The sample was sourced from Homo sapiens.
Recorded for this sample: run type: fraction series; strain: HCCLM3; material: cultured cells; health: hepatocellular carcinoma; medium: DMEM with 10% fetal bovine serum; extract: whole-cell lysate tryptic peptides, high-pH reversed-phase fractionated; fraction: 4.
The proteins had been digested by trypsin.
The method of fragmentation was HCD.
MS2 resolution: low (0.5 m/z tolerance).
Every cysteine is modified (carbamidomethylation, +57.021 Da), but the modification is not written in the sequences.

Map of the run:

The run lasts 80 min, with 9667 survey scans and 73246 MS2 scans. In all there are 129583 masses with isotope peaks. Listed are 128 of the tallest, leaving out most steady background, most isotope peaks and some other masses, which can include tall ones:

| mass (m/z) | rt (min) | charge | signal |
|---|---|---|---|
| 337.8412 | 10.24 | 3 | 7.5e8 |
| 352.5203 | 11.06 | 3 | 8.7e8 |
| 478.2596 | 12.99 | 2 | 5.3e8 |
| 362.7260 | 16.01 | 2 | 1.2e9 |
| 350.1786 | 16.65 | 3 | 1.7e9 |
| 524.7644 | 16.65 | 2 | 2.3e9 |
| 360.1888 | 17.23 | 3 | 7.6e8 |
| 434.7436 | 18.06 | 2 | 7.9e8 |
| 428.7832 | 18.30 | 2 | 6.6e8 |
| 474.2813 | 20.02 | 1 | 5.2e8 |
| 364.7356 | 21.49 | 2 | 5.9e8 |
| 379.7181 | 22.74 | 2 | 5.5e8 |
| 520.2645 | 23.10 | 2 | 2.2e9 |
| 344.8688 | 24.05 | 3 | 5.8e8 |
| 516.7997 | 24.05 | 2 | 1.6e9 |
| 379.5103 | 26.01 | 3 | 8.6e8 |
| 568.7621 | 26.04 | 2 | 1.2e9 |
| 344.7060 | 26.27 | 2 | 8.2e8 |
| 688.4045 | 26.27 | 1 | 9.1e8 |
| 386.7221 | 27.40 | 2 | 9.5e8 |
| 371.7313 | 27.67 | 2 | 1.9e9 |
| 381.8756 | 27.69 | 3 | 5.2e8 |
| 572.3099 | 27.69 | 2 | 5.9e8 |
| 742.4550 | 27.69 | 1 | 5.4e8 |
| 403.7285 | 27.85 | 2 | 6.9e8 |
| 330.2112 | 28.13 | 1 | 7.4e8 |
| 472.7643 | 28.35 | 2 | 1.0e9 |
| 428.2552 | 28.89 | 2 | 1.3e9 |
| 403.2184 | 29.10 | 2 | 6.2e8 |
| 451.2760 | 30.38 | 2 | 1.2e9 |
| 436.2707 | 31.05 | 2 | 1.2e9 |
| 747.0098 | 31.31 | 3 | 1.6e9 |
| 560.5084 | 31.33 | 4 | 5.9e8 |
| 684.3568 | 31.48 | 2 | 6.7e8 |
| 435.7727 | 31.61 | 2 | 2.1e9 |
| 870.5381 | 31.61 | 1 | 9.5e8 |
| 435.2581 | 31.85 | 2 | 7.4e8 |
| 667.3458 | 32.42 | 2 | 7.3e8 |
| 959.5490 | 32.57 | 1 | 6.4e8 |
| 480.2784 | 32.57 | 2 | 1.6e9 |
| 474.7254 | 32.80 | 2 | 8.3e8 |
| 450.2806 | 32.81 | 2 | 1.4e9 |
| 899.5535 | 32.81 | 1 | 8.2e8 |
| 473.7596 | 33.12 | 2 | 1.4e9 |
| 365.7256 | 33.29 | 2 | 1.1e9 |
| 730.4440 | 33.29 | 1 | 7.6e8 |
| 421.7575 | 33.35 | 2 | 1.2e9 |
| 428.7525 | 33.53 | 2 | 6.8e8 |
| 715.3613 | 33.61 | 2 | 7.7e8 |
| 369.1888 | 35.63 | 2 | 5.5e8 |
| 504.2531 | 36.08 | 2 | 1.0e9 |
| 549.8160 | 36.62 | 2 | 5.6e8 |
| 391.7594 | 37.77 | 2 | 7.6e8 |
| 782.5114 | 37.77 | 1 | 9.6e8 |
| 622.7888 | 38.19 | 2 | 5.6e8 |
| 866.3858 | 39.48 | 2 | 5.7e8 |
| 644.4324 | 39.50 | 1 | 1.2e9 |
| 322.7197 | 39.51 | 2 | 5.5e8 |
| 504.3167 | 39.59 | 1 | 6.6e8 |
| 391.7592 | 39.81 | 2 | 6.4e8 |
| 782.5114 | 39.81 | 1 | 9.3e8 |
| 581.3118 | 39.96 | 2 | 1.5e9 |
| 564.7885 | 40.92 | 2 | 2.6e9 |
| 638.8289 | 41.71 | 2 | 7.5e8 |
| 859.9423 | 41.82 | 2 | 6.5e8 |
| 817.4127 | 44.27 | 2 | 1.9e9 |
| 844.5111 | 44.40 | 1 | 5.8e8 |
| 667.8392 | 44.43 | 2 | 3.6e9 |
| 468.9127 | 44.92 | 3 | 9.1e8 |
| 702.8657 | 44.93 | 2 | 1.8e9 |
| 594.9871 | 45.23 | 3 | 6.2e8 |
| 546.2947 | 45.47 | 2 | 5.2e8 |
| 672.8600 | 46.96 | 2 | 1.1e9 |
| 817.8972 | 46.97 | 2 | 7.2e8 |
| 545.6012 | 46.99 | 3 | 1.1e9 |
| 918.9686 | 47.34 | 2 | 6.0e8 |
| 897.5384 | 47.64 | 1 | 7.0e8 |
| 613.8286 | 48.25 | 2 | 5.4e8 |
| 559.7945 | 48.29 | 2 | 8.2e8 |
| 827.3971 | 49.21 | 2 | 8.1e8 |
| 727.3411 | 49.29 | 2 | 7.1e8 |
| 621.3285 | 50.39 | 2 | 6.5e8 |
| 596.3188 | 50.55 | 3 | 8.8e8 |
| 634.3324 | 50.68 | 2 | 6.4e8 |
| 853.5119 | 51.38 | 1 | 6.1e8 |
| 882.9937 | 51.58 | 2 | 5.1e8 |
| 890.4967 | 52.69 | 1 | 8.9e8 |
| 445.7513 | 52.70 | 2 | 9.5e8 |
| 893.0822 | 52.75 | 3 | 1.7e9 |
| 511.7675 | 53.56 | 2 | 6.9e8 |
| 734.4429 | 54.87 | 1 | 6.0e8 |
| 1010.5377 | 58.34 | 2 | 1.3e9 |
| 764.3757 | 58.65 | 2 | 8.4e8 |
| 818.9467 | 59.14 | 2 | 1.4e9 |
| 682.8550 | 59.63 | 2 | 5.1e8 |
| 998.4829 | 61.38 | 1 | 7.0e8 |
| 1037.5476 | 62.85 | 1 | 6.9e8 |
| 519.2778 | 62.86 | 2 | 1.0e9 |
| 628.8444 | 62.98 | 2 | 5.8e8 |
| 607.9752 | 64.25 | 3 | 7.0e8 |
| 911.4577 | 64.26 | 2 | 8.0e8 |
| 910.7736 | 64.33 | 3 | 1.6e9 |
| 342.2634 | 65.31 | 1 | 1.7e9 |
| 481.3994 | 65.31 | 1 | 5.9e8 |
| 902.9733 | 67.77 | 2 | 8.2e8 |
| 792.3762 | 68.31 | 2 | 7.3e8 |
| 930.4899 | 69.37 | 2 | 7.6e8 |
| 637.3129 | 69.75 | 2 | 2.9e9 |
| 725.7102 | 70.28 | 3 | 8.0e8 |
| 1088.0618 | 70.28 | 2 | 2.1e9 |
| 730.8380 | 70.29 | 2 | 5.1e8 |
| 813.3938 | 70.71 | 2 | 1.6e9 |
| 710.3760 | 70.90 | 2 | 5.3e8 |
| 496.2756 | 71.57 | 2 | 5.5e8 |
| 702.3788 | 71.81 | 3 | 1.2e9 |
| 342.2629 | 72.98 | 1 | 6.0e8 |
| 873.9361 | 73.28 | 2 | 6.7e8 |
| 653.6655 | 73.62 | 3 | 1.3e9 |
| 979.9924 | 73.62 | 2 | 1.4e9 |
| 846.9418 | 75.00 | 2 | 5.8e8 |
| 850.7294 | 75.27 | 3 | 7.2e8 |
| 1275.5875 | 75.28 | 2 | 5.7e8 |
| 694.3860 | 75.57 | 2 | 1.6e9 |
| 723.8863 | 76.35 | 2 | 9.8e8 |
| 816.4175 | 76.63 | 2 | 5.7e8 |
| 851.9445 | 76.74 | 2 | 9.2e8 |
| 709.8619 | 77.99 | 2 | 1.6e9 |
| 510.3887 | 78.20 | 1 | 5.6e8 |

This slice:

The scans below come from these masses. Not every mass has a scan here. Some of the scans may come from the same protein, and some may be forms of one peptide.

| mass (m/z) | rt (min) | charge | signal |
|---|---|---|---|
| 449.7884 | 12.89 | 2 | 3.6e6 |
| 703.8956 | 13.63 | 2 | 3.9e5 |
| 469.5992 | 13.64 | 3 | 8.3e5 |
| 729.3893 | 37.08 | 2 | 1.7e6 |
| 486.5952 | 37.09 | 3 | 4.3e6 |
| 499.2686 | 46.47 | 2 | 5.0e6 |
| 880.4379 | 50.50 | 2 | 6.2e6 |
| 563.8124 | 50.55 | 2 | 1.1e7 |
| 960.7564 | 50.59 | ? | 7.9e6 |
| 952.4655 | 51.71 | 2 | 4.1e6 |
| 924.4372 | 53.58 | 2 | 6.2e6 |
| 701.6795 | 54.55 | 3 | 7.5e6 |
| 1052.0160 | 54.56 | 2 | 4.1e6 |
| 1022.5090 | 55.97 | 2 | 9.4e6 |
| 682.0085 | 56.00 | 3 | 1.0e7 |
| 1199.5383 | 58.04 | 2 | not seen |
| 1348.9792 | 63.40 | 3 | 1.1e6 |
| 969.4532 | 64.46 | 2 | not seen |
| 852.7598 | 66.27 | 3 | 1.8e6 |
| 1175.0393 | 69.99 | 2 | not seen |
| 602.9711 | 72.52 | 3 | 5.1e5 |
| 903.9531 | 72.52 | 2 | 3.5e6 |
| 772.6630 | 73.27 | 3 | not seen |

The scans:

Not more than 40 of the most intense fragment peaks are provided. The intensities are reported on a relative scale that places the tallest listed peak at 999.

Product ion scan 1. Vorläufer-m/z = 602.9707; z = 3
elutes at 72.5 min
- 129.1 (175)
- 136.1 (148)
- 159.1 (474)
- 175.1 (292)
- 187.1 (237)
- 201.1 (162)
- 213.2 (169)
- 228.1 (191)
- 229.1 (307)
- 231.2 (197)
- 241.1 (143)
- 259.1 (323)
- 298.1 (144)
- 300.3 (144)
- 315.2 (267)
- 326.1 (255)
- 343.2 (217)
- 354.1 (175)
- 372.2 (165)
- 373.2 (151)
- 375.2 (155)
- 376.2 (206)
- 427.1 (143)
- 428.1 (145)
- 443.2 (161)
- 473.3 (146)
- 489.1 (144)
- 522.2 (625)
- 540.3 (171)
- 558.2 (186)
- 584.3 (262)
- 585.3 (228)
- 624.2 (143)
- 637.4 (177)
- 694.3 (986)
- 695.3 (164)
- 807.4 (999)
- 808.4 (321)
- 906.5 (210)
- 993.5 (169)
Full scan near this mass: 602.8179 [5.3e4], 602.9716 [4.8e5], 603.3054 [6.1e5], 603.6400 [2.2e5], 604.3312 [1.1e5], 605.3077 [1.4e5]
Interpreted peaks:
y1 +R 175.1
y4 +YLA 522.2
y5 +D 637.4
y6 +G 694.3
y7 +I 807.4
y8 +V 906.5
y9 +S 993.5
b2 +EE 259.1
b3 +I 372.2
b4 +W 558.2
y2-18 228.1
y2-17 229.1
b2-18 241.1
b3-18 354.1
b4-18 540.3
Imm-Y 136.1
Imm-W 159.1
y6 M+1 695.3
y7 M+1 808.4
Matches:
1) EEIWQQSVIGDYLAR (secure, 99%)

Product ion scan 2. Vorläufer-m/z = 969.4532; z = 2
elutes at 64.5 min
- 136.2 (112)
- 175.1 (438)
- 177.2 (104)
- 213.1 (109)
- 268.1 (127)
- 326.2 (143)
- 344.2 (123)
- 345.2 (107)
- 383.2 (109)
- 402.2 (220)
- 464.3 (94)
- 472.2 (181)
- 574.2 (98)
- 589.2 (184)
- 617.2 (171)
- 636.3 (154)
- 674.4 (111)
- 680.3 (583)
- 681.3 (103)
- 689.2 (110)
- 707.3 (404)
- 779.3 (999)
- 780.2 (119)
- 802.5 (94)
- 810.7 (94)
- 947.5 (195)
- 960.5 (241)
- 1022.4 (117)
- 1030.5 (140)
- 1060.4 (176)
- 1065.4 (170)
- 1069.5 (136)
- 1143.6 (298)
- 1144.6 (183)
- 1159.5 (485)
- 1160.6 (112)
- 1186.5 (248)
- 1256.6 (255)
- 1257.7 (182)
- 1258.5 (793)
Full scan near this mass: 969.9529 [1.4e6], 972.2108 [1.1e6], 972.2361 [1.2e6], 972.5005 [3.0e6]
Interpreted peaks:
y1 +R 175.1
y6 680.3
y10 1060.4
y11 +V 1159.5
b5 472.2
b8 +GID[+21.9819] 779.3
b12 1143.6
b13 +D 1258.5
y3-17 344.2
a2 177.2
prec-18^2 960.5
y6 M+1 681.3
b8 M+1 780.2
b12 M+1 1144.6
y11 M+1 1160.6
Matches:
1) GFIGPGIDVPAPDMSTGER, carrying a sodium ion in place of a proton (+21.982 Da) at an undetermined site (uncertain, 40%)

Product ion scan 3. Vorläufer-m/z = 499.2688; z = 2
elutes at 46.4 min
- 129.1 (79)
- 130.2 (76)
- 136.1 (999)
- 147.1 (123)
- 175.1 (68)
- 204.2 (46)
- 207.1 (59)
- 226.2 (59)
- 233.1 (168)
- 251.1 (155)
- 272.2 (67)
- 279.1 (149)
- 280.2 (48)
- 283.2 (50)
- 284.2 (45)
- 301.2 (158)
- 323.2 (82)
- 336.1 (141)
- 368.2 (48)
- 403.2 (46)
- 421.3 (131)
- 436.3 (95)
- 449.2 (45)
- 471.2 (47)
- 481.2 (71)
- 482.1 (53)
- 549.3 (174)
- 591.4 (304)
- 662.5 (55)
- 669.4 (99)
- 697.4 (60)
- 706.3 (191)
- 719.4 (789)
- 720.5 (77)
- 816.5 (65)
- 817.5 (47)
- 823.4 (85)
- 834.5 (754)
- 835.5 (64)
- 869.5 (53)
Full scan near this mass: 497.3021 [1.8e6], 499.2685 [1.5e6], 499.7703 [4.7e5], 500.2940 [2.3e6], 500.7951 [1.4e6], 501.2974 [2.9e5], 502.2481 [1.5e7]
Interpreted peaks: none made
Matches: no confident match

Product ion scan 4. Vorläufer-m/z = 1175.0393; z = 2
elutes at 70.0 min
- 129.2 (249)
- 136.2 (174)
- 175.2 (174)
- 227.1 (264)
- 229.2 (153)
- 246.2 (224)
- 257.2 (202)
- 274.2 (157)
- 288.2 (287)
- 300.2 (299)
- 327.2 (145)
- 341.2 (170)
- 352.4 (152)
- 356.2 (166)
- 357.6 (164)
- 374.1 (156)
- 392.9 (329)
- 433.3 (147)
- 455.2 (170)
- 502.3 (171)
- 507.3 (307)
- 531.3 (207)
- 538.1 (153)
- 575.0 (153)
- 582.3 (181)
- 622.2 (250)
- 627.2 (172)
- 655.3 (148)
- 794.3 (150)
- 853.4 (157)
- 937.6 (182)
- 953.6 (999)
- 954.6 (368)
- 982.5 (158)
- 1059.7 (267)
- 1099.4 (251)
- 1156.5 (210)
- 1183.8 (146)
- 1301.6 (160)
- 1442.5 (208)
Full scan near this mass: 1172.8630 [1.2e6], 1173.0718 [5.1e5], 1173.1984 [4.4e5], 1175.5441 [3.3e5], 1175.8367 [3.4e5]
Interpreted peaks:
y1 +R 175.2
y2 +I 288.2
y4 +NE 531.3
y8 953.6
y10 +DD 1183.8
b2 +NM 246.2
b3 +F 392.9
b5 +HP 627.2
b2-17 229.2
a4 502.3
y8 M+1 954.6
Matches:
1) NMFHPM[+15.9949]DFEDDPLVLNEIR isolated at M+1 (favoured, 75%)

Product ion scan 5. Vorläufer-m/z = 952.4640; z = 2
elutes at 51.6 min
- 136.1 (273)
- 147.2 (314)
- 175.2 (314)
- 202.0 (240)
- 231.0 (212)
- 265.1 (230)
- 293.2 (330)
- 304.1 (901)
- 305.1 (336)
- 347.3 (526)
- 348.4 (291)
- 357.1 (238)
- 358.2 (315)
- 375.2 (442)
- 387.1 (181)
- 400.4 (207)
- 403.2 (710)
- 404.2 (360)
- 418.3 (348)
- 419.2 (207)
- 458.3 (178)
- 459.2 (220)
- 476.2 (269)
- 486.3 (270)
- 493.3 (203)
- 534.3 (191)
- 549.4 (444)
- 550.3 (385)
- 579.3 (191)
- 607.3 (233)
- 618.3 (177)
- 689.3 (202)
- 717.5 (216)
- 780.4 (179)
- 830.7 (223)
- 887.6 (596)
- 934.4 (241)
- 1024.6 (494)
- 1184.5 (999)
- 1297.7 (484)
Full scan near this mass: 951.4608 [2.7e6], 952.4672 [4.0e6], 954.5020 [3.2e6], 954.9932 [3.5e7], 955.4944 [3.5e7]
Interpreted peaks:
y1 +R 175.2
y3 +AT 347.3
y6 +QLE 717.5
y7 +L 830.7
y8 +G 887.6
y9 +H 1024.6
y10 +C 1184.5
y11 +I 1297.7
b2 +YE 293.2
b5 +SNL 607.3
y4-18 458.3
y4-17 459.2
a2 265.1
a5 579.3
b4-18 or y4 476.2
Matches:
1) YESNLICHGLQLEATR (secure, 99%)

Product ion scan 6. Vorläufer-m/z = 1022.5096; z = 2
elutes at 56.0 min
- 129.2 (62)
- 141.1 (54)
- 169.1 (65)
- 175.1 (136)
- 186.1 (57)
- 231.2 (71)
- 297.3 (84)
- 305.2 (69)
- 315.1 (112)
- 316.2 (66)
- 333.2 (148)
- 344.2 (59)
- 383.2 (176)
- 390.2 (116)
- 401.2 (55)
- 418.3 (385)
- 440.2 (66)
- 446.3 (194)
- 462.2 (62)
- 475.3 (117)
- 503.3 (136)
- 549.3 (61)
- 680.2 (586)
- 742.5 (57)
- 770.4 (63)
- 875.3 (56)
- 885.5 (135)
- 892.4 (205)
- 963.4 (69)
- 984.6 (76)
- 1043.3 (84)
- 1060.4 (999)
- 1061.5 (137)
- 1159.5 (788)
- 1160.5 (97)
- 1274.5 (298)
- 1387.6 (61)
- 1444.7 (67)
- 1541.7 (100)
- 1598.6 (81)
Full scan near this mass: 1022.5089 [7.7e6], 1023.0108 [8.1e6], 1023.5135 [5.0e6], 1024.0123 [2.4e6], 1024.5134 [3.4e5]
Interpreted peaks:
y1 +R 175.1
y4 +TGE 462.2
y5 +S 549.3
y6 +M 680.2
y8 +PD 892.4
y9 +A 963.4
y10 +P 1060.4
y11 +V 1159.5
y12 +D 1274.5
y13 +I 1387.6
y14 +G 1444.7
y15 +P 1541.7
y16 +G 1598.6
b2 +KG 186.1
b3 +F 333.2
b4 +I 446.3
b5 +G 503.3
b8 +PGI 770.4
b9 +D 885.5
b10 +V 984.6
y3-17 344.2
y8-17 875.3
y10-17 1043.3
b2-17 169.1
b3-18 315.1
a3 305.2
a4 418.3
a5 475.3
a8 742.5
y10 M+1 1061.5
y11 M+1 1160.5
Matches:
1) KGFIGPGIDVPAPDMSTGER (secure, 99%)

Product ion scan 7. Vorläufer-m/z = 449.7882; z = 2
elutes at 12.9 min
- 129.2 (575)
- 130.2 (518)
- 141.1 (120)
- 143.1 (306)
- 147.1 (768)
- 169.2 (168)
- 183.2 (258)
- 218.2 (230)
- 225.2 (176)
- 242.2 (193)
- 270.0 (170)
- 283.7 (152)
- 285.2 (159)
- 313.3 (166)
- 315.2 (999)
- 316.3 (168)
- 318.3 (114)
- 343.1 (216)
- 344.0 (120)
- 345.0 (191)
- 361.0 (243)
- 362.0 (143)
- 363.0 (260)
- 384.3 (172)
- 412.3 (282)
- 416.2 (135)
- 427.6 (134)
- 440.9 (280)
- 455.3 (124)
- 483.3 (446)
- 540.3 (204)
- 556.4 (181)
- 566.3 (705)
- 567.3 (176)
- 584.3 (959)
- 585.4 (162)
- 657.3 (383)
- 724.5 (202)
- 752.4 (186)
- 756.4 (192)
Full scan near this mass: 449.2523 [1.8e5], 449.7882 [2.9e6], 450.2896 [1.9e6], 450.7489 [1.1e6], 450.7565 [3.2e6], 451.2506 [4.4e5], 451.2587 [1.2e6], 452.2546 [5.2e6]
Interpreted peaks:
y1 +K 147.1
y3 +DV 361.0
y6 +APK 657.3
b2 +KL 242.2
b3 +A 313.3
b7 752.4
y1-18 129.2
y3-18 343.1
b2-17 225.2
a3 285.2
prec-18^2 440.9
Matches:
1) KLAPKDVK (favoured, 80%)

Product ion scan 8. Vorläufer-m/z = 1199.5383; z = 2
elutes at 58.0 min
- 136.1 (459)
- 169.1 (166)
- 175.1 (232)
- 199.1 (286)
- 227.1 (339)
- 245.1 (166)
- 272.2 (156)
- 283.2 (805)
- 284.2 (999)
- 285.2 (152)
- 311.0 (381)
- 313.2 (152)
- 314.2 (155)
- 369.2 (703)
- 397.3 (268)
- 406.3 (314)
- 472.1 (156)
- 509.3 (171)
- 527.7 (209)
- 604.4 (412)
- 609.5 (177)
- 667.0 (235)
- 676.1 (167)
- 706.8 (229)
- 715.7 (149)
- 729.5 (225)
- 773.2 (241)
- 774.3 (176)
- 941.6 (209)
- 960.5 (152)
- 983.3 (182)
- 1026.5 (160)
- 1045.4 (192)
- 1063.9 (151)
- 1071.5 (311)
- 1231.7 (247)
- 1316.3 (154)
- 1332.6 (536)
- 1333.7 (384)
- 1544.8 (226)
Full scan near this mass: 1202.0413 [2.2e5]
Interpreted peaks:
y1 +R 175.1
y5 604.4
y9 1071.5
y10 +C 1231.7
y11 +T 1332.6
y11^2 667.0
y13 +PD 1544.8
y13^2 773.2
b2 +FY 311.0
y2-17 245.1
a2 283.2
Imm-Y 136.1
y11 M+1 1333.7
Matches:
1) FYFPEGLPDTCSNHEQTLSR (probable, 90%)

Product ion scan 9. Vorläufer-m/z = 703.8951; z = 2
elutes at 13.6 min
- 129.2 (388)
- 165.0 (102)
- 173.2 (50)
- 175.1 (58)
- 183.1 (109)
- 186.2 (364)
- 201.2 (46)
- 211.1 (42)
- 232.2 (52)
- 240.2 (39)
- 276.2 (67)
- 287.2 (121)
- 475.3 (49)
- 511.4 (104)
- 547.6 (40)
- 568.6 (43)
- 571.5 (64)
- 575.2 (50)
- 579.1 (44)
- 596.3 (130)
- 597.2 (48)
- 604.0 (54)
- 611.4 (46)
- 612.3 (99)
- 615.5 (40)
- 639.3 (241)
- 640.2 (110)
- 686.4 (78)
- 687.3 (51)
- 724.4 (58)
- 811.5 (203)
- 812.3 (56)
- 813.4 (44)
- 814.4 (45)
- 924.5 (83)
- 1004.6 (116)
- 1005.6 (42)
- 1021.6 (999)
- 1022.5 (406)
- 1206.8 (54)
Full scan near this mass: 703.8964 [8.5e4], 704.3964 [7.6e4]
Interpreted peaks:
y1 +R 175.1
y2 +G 232.2
y7 724.4
y9 +IS 924.5
y10 +P 1021.6
y10^2 511.4
y12 +GK 1206.8
y12^2 604.0
b2 +VT 201.2
y10-17 1004.6
b2-18 183.1
b3-18 240.2
a2 173.2
y6 or b6 596.3
y8 or b8 811.5
y10-17 M+1 1005.6
y10 M+1 1022.5
Matches:
1) VTGKPISQGGIHGR (secure, 99%)

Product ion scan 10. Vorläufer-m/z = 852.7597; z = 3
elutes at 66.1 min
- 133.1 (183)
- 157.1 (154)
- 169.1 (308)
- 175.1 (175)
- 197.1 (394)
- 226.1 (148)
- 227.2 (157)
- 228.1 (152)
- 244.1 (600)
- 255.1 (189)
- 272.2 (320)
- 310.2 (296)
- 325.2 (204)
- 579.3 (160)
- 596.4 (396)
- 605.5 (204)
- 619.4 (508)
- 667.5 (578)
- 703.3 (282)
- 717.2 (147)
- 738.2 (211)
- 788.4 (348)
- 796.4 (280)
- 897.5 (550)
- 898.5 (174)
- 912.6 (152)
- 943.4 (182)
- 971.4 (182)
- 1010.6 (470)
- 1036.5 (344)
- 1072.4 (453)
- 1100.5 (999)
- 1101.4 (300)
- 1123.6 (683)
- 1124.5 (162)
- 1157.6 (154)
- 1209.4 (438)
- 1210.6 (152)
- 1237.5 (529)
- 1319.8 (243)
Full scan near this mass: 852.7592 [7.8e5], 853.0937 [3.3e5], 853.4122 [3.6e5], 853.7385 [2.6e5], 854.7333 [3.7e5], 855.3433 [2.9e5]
Interpreted peaks:
y1 +R 175.1
y2 +P 272.2
y5 +PLN 596.4
y6 +A 667.5
y7 +E 796.4
y8 +T 897.5
y9 +L 1010.6
y10 +L 1123.6
y12 +PV 1319.8
y16^2 912.6
y18^2 +TF 1036.5
b2 +DQ 244.1
b9 1100.5
b10 +H 1237.5
b10^2 619.4
b12^2 +PV 717.2
y1-18 157.1
y2-17 255.1
y5-17 579.3
b2-18 226.1
a9 1072.4
y8 M+1 898.5
b9 M+1 1101.4
y10 M+1 1124.5
Matches:
1) DQLQTFSEEHPVLLTEAPLNPR with a sodium ion in place of a proton (+21.982 Da); the site is not settled (probable, 90%)

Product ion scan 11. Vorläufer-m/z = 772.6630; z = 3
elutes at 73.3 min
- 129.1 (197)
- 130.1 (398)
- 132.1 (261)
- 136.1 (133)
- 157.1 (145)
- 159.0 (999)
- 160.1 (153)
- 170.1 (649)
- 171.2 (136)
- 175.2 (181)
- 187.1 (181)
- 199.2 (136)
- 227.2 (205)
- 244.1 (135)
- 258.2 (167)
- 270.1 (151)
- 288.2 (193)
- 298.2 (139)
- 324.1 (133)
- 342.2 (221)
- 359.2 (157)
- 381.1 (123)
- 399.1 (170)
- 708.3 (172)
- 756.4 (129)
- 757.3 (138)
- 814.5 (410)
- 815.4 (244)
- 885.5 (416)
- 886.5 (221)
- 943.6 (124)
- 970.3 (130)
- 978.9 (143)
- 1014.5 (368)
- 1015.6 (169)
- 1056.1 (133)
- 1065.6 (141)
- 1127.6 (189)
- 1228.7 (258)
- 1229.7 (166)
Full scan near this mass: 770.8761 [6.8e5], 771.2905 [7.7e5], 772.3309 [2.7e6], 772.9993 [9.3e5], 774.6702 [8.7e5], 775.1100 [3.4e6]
Interpreted peaks: none made
Matches: no confident match

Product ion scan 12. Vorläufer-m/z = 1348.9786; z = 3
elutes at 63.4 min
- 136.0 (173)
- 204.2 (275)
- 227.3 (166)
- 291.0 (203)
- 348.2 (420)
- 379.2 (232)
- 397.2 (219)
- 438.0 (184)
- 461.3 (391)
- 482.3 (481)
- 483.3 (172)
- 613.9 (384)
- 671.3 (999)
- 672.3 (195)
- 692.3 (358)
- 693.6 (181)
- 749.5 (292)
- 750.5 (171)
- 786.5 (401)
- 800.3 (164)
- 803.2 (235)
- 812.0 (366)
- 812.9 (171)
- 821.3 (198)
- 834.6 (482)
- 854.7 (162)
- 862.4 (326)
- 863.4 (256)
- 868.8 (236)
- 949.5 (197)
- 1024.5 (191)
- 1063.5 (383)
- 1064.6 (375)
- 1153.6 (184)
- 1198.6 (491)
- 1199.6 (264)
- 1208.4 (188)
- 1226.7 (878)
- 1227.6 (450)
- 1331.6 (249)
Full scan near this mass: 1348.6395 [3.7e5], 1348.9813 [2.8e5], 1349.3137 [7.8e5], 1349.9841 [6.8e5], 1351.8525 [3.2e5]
Interpreted peaks:
y2 +GK 204.2
y3 +S 291.0
y4 +G 348.2
y5 +L 461.3
y7 +PI 671.3
y8 +D 786.5
y10 +TH 1024.5
y11 +E 1153.6
y15^2 800.3
b4 482.3
b6 +PI 692.3
b7 +G 749.5
b8 +I 862.4
b9 +S 949.5
b10 +N 1063.5
b11 +Y 1226.7
b11^2 613.9
b15^2 821.3
b25^2 1331.6
Imm-Y 136.0
b4 M+1 483.3
y7 M+1 672.3
b7 M+1 750.5
b11 M+1 1227.6
Matches:
1) RHSTPIGISNYPESTIATSDVMSESMVETHDPILGSGK isolated at M+1 (secure, 98%)

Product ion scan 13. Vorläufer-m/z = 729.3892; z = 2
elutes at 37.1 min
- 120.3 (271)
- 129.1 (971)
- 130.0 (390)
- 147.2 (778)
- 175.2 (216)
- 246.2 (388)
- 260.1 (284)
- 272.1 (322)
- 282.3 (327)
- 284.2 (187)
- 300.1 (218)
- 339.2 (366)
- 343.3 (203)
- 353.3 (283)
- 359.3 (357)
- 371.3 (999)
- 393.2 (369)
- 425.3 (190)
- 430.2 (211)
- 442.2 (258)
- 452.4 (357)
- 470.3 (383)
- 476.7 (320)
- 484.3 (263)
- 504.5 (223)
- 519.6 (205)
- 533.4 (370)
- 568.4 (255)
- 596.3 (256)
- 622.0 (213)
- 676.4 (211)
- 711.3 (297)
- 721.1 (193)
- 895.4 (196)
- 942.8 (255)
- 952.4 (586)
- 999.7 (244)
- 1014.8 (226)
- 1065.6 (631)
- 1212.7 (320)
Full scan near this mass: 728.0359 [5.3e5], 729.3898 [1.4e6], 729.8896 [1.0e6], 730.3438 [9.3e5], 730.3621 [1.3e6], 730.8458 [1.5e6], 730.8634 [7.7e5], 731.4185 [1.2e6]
Interpreted peaks:
y1 +K 147.2
y2 +V 246.2
y3 +F 393.2
y6 +LGI 676.4
y6^2 339.2
y9 +HAD 999.7
y11^2 +EN 622.0
b5 596.3
b8 +ADL 895.4
b9 +G 952.4
b9^2 476.7
b10 +I 1065.6
b10^2 533.4
b11 +F 1212.7
y1-18 129.1
b4-17 442.2
a5 568.4
Imm-F 120.3
Matches:
1) SKENHADLGIFVK (secure, 98%)

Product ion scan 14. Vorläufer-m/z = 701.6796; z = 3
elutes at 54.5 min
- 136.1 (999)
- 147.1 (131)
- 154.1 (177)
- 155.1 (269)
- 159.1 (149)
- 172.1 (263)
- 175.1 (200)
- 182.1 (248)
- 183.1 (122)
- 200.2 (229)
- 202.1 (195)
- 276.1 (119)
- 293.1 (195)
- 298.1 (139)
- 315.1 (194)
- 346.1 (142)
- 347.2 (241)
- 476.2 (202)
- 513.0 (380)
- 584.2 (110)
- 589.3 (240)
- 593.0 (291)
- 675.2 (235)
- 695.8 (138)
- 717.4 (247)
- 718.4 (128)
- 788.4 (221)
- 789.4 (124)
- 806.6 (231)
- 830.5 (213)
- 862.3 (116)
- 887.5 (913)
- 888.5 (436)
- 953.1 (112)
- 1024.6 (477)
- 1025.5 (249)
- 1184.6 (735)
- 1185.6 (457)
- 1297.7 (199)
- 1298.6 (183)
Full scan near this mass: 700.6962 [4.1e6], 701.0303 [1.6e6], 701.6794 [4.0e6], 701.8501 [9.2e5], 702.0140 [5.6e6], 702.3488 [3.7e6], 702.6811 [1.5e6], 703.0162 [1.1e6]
Compared with scan 5, this peptide measures about 199.10 Da heavier. Shared peaks include that scan's y1, y3, y6, y7, y8, y9, y10 and y11.
Interpreted peaks:
y1 +R 175.1
y2 +T 276.1
y3 +A 347.2
y4 +E 476.2
y5 +L 589.3
y6 +Q 717.4
y7 +L 830.5
y8 +G 887.5
y9 +H 1024.6
y9^2 513.0
y10 +C 1184.6
y10^2 593.0
y11 +I 1297.7
y14^2 +SNL 806.6
b2 +QA 200.2
b2-18 182.1
b3-17 346.1
b6-18 675.2
b7-18 788.4
a2 172.1
prec-18^3 695.8
Imm-Y 136.1
y6 M+1 718.4
y8 M+1 888.5
y9 M+1 1025.5
y10 M+1 1185.6
y11 M+1 1298.6
Matches:
1) QAYESNLICHGLQLEATR (secure, 99%)

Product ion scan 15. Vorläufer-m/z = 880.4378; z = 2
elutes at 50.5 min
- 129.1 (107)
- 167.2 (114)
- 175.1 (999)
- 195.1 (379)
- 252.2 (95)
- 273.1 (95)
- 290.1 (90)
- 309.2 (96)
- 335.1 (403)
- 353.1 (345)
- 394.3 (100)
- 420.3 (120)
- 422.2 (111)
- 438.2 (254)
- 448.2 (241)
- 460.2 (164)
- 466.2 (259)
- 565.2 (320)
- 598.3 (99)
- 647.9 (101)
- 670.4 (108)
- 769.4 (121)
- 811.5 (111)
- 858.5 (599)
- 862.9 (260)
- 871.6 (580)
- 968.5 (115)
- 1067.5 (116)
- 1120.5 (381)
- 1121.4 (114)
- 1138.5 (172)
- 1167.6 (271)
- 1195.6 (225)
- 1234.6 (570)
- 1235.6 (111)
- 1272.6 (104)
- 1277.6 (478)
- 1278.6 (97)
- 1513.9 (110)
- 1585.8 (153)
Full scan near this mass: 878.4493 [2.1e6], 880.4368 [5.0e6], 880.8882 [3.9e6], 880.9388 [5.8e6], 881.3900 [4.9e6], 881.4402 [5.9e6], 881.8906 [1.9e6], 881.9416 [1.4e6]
Interpreted peaks:
y1 +R 175.1
y2 +D 290.1
y4 +FQ 565.2
y11^2 647.9
b2 +HG 195.1
b3 +G 252.2
b4 +T 353.1
b5 +I 466.2
b12 1195.6
b12^2 598.3
b15 +FQD 1585.8
y2-17 273.1
y9-17 1067.5
y11-17 1277.6
b4-18 335.1
b5-18 448.2
a2 167.2
a5 438.2
prec-18^2 871.6
y11-17 M+1 1278.6
Matches:
1) HGGTIPIVPTAEFQDR + a sodium ion in place of a proton (+21.982 Da) (site open) (probable, 90%)

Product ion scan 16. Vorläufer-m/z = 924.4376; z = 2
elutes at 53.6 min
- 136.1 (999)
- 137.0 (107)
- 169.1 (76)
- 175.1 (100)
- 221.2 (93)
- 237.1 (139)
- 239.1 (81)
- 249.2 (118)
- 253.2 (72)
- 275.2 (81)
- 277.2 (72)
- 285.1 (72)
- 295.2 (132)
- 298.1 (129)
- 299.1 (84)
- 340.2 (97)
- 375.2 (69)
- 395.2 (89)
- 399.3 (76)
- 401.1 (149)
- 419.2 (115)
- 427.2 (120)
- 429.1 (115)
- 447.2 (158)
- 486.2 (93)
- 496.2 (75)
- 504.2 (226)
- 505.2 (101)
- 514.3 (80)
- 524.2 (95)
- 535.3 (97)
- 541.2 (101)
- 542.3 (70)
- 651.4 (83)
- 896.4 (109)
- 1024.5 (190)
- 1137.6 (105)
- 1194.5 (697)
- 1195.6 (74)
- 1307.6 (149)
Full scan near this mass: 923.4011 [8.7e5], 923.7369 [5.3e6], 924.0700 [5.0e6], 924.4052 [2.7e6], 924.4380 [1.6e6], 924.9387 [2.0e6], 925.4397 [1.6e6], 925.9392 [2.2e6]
Interpreted peaks:
y1 +R 175.1
y3 +SL 375.2
y4 +C 535.3
y7 +TME 896.4
y8 +Q 1024.5
y9 +I 1137.6
y10 +G 1194.5
y11 +I 1307.6
b4 427.2
b5 +N 541.2
b3-18 295.2
b5-17 524.2
a3 285.1
a4 399.3
y10 M+1 1195.6
Matches:
1) PSQNNIGIQTMECSLR (secure, 99%)

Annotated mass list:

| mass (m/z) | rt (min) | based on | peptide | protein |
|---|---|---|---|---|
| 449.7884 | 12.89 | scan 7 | KLAPKDVK (uncertain) | ACTR1A, if the peptide is right |
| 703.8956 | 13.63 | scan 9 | VTGKPISQGGIHGR | GLUD1 (or a close relative) |
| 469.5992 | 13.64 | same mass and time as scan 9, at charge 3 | VTGKPISQGGIHGR | GLUD1 (or a close relative) |
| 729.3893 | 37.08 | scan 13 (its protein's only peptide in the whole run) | SKENHADLGIFVK | PARD3 (rests on one peptide) |
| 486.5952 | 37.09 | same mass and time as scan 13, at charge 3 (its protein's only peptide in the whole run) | SKENHADLGIFVK | PARD3 (rests on one peptide) |
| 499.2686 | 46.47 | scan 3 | no label | - |
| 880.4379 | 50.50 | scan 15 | HGGTIPIVPTAEFQDR + a sodium ion in place of a proton (+21.982 Da) (site open) | GLUD1 |
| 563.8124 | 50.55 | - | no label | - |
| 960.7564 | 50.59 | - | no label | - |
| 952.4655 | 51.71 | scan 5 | YESNLICHGLQLEATR | ANO6 |
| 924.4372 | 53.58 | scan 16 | PSQNNIGIQTMECSLR | TP53BP1 |
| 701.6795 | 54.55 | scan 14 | QAYESNLICHGLQLEATR | ANO6 |
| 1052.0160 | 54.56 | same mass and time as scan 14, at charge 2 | QAYESNLICHGLQLEATR | ANO6 |
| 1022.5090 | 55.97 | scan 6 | KGFIGPGIDVPAPDMSTGER | GLUD1 |
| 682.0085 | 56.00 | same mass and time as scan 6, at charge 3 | KGFIGPGIDVPAPDMSTGER | GLUD1 |
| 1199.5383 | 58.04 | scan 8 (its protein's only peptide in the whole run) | FYFPEGLPDTCSNHEQTLSR | PPP2R3A (rests on one peptide) |
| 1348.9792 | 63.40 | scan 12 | RHSTPIGISNYPESTIATSDVMSESMVETHDPILGSGK isolated at M+1 | TP53BP1 |
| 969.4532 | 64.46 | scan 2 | GFIGPGIDVPAPDMSTGER and a sodium ion in place of a proton (+21.982 Da), position not fixed by the fragments (only a guess) | GLUD1, if the peptide is right |
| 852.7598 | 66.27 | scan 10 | DQLQTFSEEHPVLLTEAPLNPR with a sodium ion in place of a proton (+21.982 Da) (unlocalised) | ACTR1A |
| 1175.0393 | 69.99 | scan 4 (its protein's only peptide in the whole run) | NMFHPM[+15.9949]DFEDDPLVLNEIR isolated at M+1 (uncertain) | HTATSF1, if the peptide is right (rests on one peptide) |
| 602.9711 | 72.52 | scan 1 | EEIWQQSVIGDYLAR | UBTF |
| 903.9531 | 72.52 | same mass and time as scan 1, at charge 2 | EEIWQQSVIGDYLAR | UBTF |
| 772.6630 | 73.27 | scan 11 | no label | - |

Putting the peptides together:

- Scans 5 and 14: 2 peptides of Anoctamin-6 (ANO6, Q4KMQ2). These scans cover residues 97-114 of its 910 residues.
- Scans 6, 9 and 15: 3 peptides of Glutamate dehydrogenase 1, mitochondrial (GLUD1, P00367). These scans cover residues 212-231, 255-268 and 481-496 of its 558 residues. 1 of the peptides could also come from a close relative. Scan 2 may belong here too.
- Scans 12 and 16: 2 peptides of TP53-binding protein 1 (TP53BP1, Q12888). These scans cover residues 935-972 and 1147-1162 of its 1972 residues.